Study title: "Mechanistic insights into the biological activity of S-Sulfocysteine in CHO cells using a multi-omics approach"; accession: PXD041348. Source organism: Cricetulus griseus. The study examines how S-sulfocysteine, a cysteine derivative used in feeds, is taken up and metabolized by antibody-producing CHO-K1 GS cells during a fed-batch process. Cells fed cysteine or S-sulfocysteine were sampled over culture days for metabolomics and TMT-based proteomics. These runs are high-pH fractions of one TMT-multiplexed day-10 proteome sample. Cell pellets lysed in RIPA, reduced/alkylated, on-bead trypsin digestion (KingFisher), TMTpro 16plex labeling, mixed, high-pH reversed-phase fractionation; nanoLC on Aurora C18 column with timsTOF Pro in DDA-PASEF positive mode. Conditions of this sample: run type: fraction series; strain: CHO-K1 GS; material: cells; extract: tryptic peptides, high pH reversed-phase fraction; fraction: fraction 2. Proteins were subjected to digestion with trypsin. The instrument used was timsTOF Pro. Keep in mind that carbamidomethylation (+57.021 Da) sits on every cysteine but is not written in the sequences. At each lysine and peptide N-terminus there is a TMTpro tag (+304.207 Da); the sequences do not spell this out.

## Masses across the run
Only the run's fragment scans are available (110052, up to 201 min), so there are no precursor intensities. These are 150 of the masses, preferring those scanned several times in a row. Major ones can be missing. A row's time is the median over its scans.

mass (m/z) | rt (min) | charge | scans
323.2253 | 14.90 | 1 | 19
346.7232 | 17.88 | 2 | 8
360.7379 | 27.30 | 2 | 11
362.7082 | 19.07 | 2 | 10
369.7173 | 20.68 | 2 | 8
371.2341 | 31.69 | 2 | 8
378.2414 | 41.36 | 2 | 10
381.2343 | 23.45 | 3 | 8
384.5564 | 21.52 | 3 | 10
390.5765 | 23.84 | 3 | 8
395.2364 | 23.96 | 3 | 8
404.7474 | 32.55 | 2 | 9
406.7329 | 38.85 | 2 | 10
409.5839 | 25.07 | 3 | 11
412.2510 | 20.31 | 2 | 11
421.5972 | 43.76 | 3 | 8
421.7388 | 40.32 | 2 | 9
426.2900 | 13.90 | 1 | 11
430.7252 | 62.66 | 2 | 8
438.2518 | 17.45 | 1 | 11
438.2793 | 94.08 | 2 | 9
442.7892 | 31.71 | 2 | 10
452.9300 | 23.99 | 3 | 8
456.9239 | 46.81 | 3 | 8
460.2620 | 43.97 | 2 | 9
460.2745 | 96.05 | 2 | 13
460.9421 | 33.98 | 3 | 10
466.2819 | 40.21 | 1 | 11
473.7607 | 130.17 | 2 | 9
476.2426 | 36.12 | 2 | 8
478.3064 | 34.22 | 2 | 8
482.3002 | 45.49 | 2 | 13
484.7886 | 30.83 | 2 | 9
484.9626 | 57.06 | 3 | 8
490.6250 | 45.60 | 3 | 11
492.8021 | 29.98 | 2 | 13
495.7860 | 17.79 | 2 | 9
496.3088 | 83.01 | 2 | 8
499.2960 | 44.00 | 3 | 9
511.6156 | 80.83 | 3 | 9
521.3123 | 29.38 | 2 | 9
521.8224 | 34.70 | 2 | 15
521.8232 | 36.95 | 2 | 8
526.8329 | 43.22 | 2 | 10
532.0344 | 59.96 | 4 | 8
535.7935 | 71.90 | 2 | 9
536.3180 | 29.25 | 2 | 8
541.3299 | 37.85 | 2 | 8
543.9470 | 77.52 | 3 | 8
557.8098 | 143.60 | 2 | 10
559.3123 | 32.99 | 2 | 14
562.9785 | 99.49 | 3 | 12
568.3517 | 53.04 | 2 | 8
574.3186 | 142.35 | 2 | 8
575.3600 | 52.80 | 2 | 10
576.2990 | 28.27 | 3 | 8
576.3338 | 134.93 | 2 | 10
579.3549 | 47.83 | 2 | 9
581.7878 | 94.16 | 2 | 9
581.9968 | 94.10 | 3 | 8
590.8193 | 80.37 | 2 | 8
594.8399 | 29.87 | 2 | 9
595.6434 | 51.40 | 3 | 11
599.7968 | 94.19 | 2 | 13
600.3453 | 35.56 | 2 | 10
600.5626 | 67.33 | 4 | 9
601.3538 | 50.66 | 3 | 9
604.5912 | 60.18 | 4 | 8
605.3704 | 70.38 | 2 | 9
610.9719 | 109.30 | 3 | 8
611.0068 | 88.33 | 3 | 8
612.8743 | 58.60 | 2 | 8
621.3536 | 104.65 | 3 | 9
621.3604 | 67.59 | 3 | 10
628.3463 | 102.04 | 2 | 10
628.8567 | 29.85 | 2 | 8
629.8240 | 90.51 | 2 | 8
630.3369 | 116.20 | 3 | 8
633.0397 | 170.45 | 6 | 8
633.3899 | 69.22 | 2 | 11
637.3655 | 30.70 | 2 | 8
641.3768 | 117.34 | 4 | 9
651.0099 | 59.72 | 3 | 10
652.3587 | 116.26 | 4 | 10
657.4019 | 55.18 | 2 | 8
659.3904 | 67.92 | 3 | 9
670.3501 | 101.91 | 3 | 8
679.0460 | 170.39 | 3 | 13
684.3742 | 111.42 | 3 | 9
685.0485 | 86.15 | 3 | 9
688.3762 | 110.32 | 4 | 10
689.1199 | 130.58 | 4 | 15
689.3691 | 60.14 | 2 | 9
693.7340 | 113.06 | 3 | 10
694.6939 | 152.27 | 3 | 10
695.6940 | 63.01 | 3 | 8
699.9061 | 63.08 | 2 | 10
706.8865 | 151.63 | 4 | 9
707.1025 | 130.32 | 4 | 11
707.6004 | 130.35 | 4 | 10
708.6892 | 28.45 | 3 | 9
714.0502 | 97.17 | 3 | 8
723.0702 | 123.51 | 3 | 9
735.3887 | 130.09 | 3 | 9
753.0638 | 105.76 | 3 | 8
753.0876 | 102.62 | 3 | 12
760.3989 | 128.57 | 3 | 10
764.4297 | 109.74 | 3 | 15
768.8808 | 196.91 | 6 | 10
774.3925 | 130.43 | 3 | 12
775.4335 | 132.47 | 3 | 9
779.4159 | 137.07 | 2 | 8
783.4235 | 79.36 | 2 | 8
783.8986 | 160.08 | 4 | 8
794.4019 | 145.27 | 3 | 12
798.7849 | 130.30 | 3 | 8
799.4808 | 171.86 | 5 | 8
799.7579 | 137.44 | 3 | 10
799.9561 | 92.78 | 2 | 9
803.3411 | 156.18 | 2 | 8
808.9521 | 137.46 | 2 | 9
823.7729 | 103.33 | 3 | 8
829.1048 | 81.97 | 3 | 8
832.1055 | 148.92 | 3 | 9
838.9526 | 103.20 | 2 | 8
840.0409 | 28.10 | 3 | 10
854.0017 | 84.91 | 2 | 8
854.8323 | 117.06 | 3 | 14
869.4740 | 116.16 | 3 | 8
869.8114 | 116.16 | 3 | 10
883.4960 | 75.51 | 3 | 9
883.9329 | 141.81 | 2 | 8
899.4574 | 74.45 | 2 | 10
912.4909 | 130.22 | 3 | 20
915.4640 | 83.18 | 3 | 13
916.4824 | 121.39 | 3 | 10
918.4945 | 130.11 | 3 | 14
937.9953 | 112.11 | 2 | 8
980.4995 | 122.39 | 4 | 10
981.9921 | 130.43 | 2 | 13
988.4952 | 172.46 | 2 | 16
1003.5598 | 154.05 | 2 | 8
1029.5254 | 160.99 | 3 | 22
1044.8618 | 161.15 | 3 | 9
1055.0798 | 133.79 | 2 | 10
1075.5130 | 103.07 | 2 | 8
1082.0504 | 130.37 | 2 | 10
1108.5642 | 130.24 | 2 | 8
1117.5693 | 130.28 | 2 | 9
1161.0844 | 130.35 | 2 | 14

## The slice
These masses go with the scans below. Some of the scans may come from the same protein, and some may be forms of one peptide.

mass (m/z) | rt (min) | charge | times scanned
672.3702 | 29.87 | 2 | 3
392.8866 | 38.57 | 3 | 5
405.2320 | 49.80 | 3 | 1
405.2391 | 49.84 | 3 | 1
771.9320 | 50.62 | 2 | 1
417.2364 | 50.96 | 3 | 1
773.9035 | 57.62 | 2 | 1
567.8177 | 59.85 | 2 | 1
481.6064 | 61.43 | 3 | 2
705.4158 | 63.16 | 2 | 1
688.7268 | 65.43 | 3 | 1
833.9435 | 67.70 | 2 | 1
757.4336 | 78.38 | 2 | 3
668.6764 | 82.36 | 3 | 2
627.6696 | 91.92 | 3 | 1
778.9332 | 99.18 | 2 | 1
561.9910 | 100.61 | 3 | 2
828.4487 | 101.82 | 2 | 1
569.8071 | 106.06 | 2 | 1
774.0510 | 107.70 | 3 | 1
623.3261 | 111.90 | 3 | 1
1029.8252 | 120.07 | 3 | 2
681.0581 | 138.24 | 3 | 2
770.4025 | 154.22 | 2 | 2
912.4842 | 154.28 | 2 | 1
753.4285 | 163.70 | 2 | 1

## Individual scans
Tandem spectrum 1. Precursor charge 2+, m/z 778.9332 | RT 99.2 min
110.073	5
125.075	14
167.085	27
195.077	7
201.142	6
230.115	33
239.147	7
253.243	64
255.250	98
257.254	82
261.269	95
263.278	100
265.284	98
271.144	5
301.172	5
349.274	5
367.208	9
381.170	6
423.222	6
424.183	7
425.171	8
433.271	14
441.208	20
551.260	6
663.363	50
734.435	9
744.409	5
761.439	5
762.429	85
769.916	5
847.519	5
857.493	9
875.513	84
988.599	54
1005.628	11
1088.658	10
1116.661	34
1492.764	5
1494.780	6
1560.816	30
Potential peptides:
1. QTEVLLQPNPN: firm
Labelled peaks: y2 = 230.12 | y4 = 441.21 | b1 = 433.27 | b3 = 663.36 | b4 = 762.43 | b5 = 875.51 | b6 = 988.60 | b7 = 1116.66 | y4-NH3 = 424.18 | a4 = 734.44 | a5 = 847.52 | a7 = 1088.66

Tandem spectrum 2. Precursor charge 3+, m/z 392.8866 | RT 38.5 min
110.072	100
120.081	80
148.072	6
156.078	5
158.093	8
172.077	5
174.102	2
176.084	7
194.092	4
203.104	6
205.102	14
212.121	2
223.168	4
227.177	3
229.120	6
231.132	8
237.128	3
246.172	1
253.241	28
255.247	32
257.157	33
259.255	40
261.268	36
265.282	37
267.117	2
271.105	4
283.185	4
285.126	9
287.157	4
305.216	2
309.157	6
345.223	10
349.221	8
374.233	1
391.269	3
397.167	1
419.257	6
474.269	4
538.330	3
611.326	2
Potential peptides:
1. NFHEAVR: good
Labelled peaks: y3 = 345.22 | y4 = 474.27 | y5 = 611.33 | b1 = 419.26 | y1-NH3 = 158.09 | y2-NH3 = 257.16 | y4-NH3^2+ = 229.12 | a1 = 391.27 | a2 = 538.33 | Imm-H = 110.07 | Imm-F = 120.08 | whole tag = 305.22

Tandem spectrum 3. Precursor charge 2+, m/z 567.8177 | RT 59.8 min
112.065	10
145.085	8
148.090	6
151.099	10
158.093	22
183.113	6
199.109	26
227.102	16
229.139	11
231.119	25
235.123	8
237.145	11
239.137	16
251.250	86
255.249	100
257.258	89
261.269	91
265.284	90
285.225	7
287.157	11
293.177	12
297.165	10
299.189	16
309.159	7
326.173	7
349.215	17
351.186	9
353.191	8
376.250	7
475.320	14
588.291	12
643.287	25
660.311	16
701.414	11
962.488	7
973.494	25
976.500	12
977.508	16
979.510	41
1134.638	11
Potential peptides:
1. AVPEVCR: good
Labelled peaks: y5 = 660.31 | b1 = 376.25 | b2 = 475.32 | b4 = 701.41 | y1-NH3 = 158.09 | y5-NH3 = 643.29

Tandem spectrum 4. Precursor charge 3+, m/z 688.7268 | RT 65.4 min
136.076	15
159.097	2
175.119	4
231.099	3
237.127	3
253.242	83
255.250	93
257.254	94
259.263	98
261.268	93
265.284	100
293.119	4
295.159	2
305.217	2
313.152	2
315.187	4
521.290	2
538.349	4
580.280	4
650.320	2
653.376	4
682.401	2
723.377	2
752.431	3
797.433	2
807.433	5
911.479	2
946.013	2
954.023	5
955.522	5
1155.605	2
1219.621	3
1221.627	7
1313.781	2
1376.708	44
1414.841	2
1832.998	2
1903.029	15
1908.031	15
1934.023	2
Potential peptides:
1. TDETEKVDSK: good
Labelled peaks: y2 = 538.35 | y3 = 653.38 | y6 = 1313.78 | y7 = 1414.84 | b2 = 521.29 | b3 = 650.32 | b9^2+ = 807.43

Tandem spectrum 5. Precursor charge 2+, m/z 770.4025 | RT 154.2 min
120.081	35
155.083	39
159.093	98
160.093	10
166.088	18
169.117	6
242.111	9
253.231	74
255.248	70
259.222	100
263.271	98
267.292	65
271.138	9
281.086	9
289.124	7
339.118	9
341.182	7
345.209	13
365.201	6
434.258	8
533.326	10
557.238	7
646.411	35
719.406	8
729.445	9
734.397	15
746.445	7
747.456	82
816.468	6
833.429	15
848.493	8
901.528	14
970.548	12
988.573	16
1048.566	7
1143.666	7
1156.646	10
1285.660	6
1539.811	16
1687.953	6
Potential peptides:
1. EVLTPGSWEAF: firm
Labelled peaks: y1 = 166.09 | b1 = 434.26 | b2 = 533.33 | b3 = 646.41 | b4 = 747.46 | b6 = 901.53 | b7 = 988.57 | b4-H2O = 729.45 | b7-H2O = 970.55 | b8-H2O = 1156.65 | b9-H2O = 1285.66 | parent = 1539.81 | int PGSWE = 557.24 | Imm-F = 120.08 | Imm-W = 159.09

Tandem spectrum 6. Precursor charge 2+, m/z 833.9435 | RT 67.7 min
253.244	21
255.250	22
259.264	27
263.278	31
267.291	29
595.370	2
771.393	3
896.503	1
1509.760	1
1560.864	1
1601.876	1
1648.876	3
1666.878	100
Potential peptides:
1. TSYDVSDSGK: tentative
Labelled peaks: y3 = 595.37 | y6 = 896.50 | b4 = 771.39 | parent = 1666.88

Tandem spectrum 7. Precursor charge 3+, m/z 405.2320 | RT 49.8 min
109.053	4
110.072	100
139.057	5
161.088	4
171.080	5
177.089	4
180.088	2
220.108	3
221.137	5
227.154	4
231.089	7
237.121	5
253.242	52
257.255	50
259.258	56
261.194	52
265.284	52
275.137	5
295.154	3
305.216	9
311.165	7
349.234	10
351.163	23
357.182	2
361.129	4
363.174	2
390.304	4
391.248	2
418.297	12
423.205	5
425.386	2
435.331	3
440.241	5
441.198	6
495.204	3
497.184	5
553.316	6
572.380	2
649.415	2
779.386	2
Potential peptides:
1. LQDIQHR: fair
Labelled peaks: y3 = 440.24 | y4 = 553.32 | b1 = 418.30 | y2-NH3 = 295.15 | y3-NH3 = 423.21 | y6-NH3 = 779.39 | a1 = 390.30 | Imm-H = 110.07 | whole tag = 305.22

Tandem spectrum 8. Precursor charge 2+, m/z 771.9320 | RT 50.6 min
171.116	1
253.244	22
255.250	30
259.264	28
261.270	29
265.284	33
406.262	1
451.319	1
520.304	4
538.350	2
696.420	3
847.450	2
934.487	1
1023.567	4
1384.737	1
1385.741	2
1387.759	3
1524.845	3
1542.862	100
Potential peptides:
1. TNPTESASK: good
Labelled peaks: y1 = 451.32 | y2 = 538.35 | y4 = 696.42 | y7 = 1023.57 | b1 = 406.26 | b2 = 520.30 | b5 = 847.45 | b6 = 934.49 | parent = 1542.86

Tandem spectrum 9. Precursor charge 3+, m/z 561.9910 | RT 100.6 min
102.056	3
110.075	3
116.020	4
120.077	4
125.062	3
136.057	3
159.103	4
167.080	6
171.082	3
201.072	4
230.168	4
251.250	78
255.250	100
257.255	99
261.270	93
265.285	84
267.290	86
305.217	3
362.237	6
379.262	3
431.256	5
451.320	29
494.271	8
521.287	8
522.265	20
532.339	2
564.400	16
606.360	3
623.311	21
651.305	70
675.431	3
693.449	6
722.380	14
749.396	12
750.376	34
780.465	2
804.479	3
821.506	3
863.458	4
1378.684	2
Potential peptides:
1. GCEVIQEIK: firm
Labelled peaks: y1 = 451.32 | y2 = 564.40 | y3 = 693.45 | y4 = 821.51 | b1 = 362.24 | b2 = 522.27 | b3 = 651.31 | b4 = 750.38 | b5 = 863.46 | y3-H2O = 675.43 | y4-NH3 = 804.48 | a2 = 494.27 | a3 = 623.31 | a4 = 722.38 | Imm-E = 102.06

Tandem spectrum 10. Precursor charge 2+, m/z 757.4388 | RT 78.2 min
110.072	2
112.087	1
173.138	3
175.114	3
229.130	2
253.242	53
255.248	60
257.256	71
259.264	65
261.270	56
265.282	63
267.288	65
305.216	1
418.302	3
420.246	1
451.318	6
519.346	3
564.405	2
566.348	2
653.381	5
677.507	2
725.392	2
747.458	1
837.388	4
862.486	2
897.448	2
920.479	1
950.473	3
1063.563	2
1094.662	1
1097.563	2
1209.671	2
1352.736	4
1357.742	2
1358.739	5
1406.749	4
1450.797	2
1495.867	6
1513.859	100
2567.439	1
Potential peptides:
1. DSGGSEILK: good
Labelled peaks: y1 = 451.32 | y2 = 564.41 | b1 = 420.25 | b6 = 837.39 | b7 = 950.47 | b8 = 1063.56 | whole tag = 305.22

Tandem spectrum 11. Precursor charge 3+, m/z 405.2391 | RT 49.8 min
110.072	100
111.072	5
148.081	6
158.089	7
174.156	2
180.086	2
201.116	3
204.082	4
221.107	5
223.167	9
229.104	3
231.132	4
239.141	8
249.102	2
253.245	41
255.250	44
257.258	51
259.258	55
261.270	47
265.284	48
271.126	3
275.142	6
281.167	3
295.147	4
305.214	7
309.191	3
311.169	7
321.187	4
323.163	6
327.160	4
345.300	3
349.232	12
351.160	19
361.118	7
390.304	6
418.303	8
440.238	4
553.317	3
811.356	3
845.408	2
Potential peptides:
1. LQDIQHR: good
Labelled peaks: y3 = 440.24 | y4 = 553.32 | b1 = 418.30 | y2-NH3 = 295.15 | y2-NH3^2+ = 148.08 | a1 = 390.30 | Imm-H = 110.07 | whole tag = 305.21

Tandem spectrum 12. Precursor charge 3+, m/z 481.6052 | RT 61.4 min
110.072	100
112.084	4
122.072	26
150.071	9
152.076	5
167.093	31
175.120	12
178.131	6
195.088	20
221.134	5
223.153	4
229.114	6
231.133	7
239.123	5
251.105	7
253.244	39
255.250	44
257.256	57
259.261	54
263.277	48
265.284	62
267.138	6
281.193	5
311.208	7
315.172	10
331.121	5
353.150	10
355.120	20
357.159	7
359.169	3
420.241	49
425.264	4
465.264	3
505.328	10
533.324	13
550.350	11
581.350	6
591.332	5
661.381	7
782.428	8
Potential peptides:
1. DLQSNVGHLR: firm
Labelled peaks: y1 = 175.12 | y3 = 425.26 | y5 = 581.35 | y7 = 782.43 | b1 = 420.24 | b2 = 533.32 | b3 = 661.38 | y4-NH3 = 465.26 | a2 = 505.33 | Imm-H = 110.07

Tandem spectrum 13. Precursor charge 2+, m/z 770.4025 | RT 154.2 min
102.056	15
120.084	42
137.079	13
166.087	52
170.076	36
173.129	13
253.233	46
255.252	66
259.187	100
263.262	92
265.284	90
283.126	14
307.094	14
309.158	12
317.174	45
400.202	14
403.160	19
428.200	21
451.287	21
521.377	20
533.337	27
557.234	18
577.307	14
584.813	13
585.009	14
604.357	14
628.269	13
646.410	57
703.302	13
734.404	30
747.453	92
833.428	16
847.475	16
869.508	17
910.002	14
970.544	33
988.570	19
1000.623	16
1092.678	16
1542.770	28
Same precursor as scan 5 and at about the same time. The peaks in common include that scan's b3, b4, b7 and y1.
Potential peptides:
1. EVLTPGSWEAF: fair
Labelled peaks: y1 = 166.09 | b3 = 646.41 | b4 = 747.45 | b7 = 988.57 | b7-H2O = 970.54 | int SWE = 403.16 | int PGSWE = 557.23 | int PGSWEA = 628.27 | Imm-E = 102.06

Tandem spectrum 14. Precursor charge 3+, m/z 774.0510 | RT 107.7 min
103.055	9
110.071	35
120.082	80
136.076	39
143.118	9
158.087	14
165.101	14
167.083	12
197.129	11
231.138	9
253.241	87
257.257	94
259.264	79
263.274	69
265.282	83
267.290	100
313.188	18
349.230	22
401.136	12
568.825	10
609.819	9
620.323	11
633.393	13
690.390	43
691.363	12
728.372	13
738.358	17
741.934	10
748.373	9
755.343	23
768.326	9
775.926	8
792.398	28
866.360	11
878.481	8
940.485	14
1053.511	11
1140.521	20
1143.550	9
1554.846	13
Potential peptides:
1. GEEATFQISGLQSNTDYR: good
Labelled peaks: y6 = 755.34 | y9 = 1053.51 | y10 = 1140.52 | b3 = 620.32 | b4 = 691.36 | b5 = 792.40 | y7-NH3 = 866.36 | Imm-F = 120.08 | Imm-Y = 136.08

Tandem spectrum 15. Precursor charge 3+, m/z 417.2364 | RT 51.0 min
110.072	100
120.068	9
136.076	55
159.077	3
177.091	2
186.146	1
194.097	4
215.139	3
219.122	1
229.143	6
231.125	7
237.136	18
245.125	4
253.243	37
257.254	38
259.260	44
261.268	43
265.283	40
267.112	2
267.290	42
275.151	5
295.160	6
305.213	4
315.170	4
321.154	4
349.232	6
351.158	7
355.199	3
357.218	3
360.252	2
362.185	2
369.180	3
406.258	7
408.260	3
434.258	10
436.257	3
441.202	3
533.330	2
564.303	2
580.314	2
Potential peptides:
1. EVHELYR: speculative
Labelled peaks: y4 = 580.31 | b1 = 434.26 | b2 = 533.33 | y2-NH3 = 321.15 | a1 = 406.26 | Imm-H = 110.07 | Imm-Y = 136.08 | whole tag = 305.21

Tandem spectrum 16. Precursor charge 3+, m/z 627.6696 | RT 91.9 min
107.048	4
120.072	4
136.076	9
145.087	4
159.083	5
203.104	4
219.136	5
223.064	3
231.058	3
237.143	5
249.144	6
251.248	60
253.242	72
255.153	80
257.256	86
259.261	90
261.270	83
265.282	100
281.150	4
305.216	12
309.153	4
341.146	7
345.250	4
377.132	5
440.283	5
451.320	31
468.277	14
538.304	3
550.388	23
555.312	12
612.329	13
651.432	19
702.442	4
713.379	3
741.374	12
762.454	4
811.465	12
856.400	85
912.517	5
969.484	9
Potential peptides:
1. YSGEDLTCTVK: firm
Labelled peaks: y1 = 451.32 | y2 = 550.39 | y3 = 651.43 | y4 = 811.47 | y5 = 912.52 | b1 = 468.28 | b2 = 555.31 | b3 = 612.33 | b4 = 741.37 | b5 = 856.40 | b6 = 969.48 | a1 = 440.28 | a4 = 713.38 | Imm-Y = 136.08 | whole tag = 305.22

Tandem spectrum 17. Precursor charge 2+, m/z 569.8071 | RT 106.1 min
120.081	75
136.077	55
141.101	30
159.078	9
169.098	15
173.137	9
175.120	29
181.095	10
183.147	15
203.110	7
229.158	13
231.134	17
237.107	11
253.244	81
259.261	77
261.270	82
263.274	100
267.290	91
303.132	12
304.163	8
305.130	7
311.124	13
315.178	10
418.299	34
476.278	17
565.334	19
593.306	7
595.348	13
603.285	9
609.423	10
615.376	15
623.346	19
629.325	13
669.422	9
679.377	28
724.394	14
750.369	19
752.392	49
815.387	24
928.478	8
Potential peptides: no peptide assigned

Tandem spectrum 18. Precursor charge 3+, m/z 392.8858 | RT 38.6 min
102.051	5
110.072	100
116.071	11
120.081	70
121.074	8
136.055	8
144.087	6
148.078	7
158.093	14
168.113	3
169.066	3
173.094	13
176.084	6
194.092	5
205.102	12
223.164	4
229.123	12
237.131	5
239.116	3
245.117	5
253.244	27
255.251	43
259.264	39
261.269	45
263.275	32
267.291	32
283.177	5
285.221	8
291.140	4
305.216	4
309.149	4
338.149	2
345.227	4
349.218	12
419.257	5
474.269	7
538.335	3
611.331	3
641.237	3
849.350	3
The same precursor as scan 2 and at about the same time. The peaks in common include scan 2's b1, y3, y4 and y5.
Potential peptides:
1. NFHEAVR: good
Labelled peaks: y3 = 345.23 | y4 = 474.27 | y5 = 611.33 | b1 = 419.26 | y1-NH3 = 158.09 | y4-NH3^2+ = 229.12 | a2 = 538.34 | Imm-H = 110.07 | Imm-F = 120.08 | whole tag = 305.22

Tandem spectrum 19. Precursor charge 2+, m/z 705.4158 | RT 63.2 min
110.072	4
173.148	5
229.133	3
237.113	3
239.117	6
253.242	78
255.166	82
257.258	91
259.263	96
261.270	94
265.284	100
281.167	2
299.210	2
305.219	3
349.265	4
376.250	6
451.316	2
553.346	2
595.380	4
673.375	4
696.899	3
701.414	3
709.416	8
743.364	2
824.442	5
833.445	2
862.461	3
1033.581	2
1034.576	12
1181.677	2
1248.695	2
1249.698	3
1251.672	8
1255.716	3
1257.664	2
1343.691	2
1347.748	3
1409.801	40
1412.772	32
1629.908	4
Potential peptides:
1. APIDNGSK: good
Labelled peaks: y1 = 451.32 | y3 = 595.38 | y4 = 709.42 | y5 = 824.44 | y7 = 1034.58 | b1 = 376.25 | b4 = 701.41 | parent-NH3^2+ = 696.90

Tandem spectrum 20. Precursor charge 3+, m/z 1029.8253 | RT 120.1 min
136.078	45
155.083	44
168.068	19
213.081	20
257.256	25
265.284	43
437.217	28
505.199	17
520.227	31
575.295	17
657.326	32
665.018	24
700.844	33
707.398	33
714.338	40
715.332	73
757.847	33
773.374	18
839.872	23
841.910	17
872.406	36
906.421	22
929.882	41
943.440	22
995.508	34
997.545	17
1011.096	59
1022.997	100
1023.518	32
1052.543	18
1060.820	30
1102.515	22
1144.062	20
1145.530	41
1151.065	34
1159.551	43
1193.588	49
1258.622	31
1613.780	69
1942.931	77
Potential peptides:
1. ALNDGGYGPYSDVSEITTATGPPGQCR: good
Labelled peaks: y4 = 520.23 | y6 = 714.34 | y8 = 872.41 | y9 = 943.44 | y11 = 1145.53 | y12 = 1258.62 | b7 = 995.51 | b8 = 1052.54 | b13 = 1613.78 | b16 = 1942.93 | Imm-Y = 136.08

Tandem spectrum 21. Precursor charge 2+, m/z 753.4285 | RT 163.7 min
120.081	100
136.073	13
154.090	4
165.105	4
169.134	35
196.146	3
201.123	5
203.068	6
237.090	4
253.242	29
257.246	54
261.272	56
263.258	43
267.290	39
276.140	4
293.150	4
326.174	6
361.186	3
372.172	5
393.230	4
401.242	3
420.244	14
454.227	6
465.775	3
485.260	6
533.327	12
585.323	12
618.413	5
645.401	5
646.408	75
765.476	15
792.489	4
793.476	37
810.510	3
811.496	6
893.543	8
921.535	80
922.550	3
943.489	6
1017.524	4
Potential peptides:
1. DLLFQPVEQL: good
Labelled peaks: y5 = 585.32 | b1 = 420.24 | b2 = 533.33 | b3 = 646.41 | b4 = 793.48 | b5 = 921.54 | y3-NH3 = 372.17 | a3 = 618.41 | a4 = 765.48 | a5 = 893.54 | int QPVE = 454.23 | Imm-F = 120.08

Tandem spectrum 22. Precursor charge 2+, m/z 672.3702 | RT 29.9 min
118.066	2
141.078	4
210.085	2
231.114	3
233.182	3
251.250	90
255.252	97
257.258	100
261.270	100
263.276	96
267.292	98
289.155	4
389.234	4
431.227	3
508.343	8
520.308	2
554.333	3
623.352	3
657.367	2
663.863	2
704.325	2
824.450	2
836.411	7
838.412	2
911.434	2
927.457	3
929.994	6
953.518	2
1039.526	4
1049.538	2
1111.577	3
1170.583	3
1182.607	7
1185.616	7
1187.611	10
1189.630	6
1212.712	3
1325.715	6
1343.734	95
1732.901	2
Potential peptides:
1. SQSNDGK: fair
Labelled peaks: y2 = 508.34 | y5 = 824.45 | b2 = 520.31 | b5 = 836.41 | parent-NH3^2+ = 663.86 | parent = 1343.73

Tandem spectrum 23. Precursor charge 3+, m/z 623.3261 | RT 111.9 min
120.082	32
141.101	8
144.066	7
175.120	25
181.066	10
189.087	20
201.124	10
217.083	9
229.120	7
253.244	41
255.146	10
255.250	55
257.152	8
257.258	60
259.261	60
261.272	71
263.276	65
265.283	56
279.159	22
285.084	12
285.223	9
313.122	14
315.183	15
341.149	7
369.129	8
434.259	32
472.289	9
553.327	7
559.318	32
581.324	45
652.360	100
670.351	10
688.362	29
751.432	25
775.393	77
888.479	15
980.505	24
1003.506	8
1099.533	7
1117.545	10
Potential peptides:
1. EFAVNDLSESSIPR: firm
Labelled peaks: y1 = 175.12 | y4 = 472.29 | y5 = 559.32 | y6 = 688.36 | y7 = 775.39 | y8 = 888.48 | y9 = 1003.51 | y10 = 1117.55 | b1 = 434.26 | b2 = 581.32 | b3 = 652.36 | b4 = 751.43 | b6 = 980.51 | y2-NH3 = 255.15 | y6-H2O = 670.35 | y10-H2O = 1099.53 | a2 = 553.33 | int SE-CO = 189.09 | int LS = 201.12 | int SE = 217.08 | int DL = 229.12 | Imm-F = 120.08

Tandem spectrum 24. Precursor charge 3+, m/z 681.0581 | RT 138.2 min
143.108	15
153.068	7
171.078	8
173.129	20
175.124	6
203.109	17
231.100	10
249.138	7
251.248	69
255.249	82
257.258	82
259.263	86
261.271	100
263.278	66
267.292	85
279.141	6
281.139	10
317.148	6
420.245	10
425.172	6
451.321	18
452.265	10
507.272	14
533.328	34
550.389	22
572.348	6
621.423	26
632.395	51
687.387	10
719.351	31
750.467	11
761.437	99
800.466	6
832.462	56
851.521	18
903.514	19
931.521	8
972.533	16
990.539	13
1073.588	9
Potential peptides:
1. DLVEAASTVTEAVK: firm
Labelled peaks: y1 = 451.32 | y2 = 550.39 | y3 = 621.42 | y4 = 750.47 | y5 = 851.52 | b1 = 420.25 | b2 = 533.33 | b3 = 632.40 | b4 = 761.44 | b5 = 832.46 | b6 = 903.51 | b7 = 990.54 | b7-H2O = 972.53 | b8-H2O = 1073.59

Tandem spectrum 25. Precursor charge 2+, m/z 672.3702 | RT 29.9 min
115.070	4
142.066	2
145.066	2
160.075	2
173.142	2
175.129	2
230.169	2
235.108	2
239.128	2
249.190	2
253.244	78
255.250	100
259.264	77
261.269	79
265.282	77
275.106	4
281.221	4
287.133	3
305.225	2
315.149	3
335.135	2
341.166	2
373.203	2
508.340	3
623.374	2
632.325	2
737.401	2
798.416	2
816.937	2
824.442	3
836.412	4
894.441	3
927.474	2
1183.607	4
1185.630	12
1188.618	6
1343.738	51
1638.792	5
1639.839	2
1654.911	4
Potential peptides:
1. SQSNDGK: good
Labelled peaks: y2 = 508.34 | y3 = 623.37 | y4 = 737.40 | y5 = 824.44 | b5 = 836.41 | parent = 1343.74

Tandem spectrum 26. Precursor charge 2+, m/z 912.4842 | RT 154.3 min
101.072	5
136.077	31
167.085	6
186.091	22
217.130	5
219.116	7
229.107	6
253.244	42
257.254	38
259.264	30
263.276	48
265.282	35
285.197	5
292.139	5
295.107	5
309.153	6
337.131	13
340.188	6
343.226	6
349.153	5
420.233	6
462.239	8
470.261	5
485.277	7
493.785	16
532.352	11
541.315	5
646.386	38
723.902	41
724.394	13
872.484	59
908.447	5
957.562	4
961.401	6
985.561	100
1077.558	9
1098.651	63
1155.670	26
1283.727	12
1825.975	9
Potential peptides:
1. INNPELLGQYMID: firm
Labelled peaks: b3 = 646.39 | b5 = 872.48 | b6 = 985.56 | b7 = 1098.65 | b8 = 1155.67 | b9 = 1283.73 | int PEL = 340.19 | int GQY = 349.15 | int LGQY = 462.24 | Imm-Q = 101.07 | Imm-Y = 136.08

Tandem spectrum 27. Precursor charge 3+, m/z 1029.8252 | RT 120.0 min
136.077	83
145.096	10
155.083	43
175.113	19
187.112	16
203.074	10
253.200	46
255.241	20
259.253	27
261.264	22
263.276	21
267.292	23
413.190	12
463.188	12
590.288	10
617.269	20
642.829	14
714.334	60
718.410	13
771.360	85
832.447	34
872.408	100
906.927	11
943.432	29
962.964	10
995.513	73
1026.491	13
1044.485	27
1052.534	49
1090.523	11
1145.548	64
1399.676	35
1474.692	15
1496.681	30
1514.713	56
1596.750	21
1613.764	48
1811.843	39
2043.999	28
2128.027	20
The same precursor as scan 20 and at about the same time. Shared peaks include that scan's b7, b8, b13, y6, y8, y9 and y11.
Potential peptides:
1. ALNDGGYGPYSDVSEITTATGPPGQCR: firm
Labelled peaks: y6 = 714.33 | y7 = 771.36 | y8 = 872.41 | y9 = 943.43 | y10 = 1044.49 | y11 = 1145.55 | y14 = 1474.69 | b4 = 718.41 | b6 = 832.45 | b7 = 995.51 | b8 = 1052.53 | b11 = 1399.68 | b12 = 1514.71 | b13 = 1613.76 | b17 = 2044.00 | y10-H2O = 1026.49 | b12-H2O = 1496.68 | b13-NH3 = 1596.75 | b15-H2O = 1811.84 | b18-NH3 = 2128.03 | int GP = 155.08 | Imm-Y = 136.08

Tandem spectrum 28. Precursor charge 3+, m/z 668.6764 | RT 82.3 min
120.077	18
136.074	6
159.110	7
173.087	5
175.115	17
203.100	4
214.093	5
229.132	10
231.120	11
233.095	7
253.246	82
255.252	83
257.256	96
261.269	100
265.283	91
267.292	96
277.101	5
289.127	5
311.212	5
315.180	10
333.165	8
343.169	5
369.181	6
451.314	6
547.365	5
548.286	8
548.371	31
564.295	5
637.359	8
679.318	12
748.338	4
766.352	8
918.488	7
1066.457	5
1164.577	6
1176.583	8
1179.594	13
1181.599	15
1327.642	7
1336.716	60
Potential peptides:
1. GSDDSSGSSVCLPK: good
Labelled peaks: y1 = 451.31 | y2 = 548.37 | b3 = 564.30 | b4 = 679.32 | b5 = 766.35 | b5-H2O = 748.34 | b9-H2O = 1066.46

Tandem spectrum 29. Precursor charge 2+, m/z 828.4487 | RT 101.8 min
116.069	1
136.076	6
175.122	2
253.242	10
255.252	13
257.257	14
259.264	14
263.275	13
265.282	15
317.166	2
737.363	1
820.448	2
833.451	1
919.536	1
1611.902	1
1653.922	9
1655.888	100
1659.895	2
Potential peptides:
1. TSEDLYLQLNR: tentative
Labelled peaks: y1 = 175.12 | y7 = 919.54 | b4 = 737.36 | parent = 1655.89 | Imm-Y = 136.08

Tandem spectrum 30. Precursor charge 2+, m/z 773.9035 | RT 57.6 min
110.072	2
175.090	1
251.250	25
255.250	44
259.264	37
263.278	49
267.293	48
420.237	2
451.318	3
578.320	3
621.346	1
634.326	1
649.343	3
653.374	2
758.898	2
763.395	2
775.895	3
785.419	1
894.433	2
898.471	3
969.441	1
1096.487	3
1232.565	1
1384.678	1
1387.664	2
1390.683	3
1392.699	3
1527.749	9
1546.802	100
Potential peptides:
1. DSAANMSDK: good
Labelled peaks: y1 = 451.32 | y3 = 653.37 | y5 = 898.47 | b1 = 420.24 | b3 = 578.32 | b4 = 649.34 | b5 = 763.40 | b6 = 894.43 | b8 = 1096.49 | parent = 1546.80

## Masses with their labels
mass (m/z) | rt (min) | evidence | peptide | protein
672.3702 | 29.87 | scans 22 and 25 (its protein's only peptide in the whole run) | SQSNDGK | Golm2 (rests on one peptide)
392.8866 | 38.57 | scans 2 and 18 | NFHEAVR | Pfkp
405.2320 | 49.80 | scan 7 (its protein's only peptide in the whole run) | LQDIQHR (uncertain) | Hif1an, if the peptide is right (rests on one peptide)
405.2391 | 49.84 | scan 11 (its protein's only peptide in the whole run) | LQDIQHR | Hif1an (rests on one peptide)
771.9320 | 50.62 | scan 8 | TNPTESASK | Mospd2
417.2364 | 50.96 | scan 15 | EVHELYR (only a guess) | Ro60, if the peptide is right
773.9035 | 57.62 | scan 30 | DSAANMSDK | Mospd2
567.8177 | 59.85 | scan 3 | AVPEVCR | Ro60
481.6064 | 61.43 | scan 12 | DLQSNVGHLR | Pfkp
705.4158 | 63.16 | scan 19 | APIDNGSK | Fndc3b
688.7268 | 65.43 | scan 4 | TDETEKVDSK | Mospd2
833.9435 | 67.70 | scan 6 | TSYDVSDSGK (uncertain) | Pfkp, if the peptide is right
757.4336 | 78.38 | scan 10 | DSGGSEILK | Fndc3b
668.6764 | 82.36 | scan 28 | GSDDSSGSSVCLPK | Pfkp
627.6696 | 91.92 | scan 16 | YSGEDLTCTVK | Fndc3b
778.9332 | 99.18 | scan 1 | QTEVLLQPNPN | Sh3glb1
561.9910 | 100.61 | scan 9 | GCEVIQEIK | Ro60
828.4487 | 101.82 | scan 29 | TSEDLYLQLNR (uncertain) | Mospd2, if the peptide is right
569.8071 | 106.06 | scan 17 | unlabelled | -
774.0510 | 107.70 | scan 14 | GEEATFQISGLQSNTDYR | Fndc3b
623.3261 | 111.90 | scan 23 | EFAVNDLSESSIPR | Mospd2
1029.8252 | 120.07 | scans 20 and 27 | ALNDGGYGPYSDVSEITTATGPPGQCR | Fndc3b
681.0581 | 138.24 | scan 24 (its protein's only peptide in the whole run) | DLVEAASTVTEAVK | trans-L-3-hydroxyproline dehydratase (A0A061I6S2) (rests on one peptide)
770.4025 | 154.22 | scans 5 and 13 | EVLTPGSWEAF | Tfip11
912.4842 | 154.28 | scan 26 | INNPELLGQYMID | Sh3glb1
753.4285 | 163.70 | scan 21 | DLLFQPVEQL | Pfkp

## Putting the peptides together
- Scans 1 and 26: 2 peptides of Endophilin-B1 (Sh3glb1, A0A9J7FA70). These scans cover residues 62-72 and 91-103 of its 365 residues.
- Scans 2, 12, 18, 21 and 28: 4 peptides of ATP-dependent 6-phosphofructokinase (Pfkp, G3GR86). These scans cover residues 2-15, 375-381, 614-623 and 726-735 of its 793 residues. Scan 6 may belong here too.
- Scans 3 and 9: 2 peptides of RNA-binding protein RO60 (Ro60, A0A3L7HK29). These scans cover residues 70-78 and 114-120 of its 538 residues. Scan 15 may belong here too.
- Scans 4, 8, 23 and 30: 4 peptides of Motile sperm domain-containing protein 2 isoform X2 (Mospd2, A0A9J7K2I2). These scans cover residues 74-87, 294-312 and 457-465 of its 518 residues. Scan 29 may belong here too.
- Scans 10, 14, 16, 19, 20 and 27: 5 peptides of Fibronectin type III domain-containing protein 3B (Fndc3b, A0A8C2MAR2). These scans cover residues 404-411, 529-539, 601-609, 748-774 and 1108-1125 of its 1207 residues.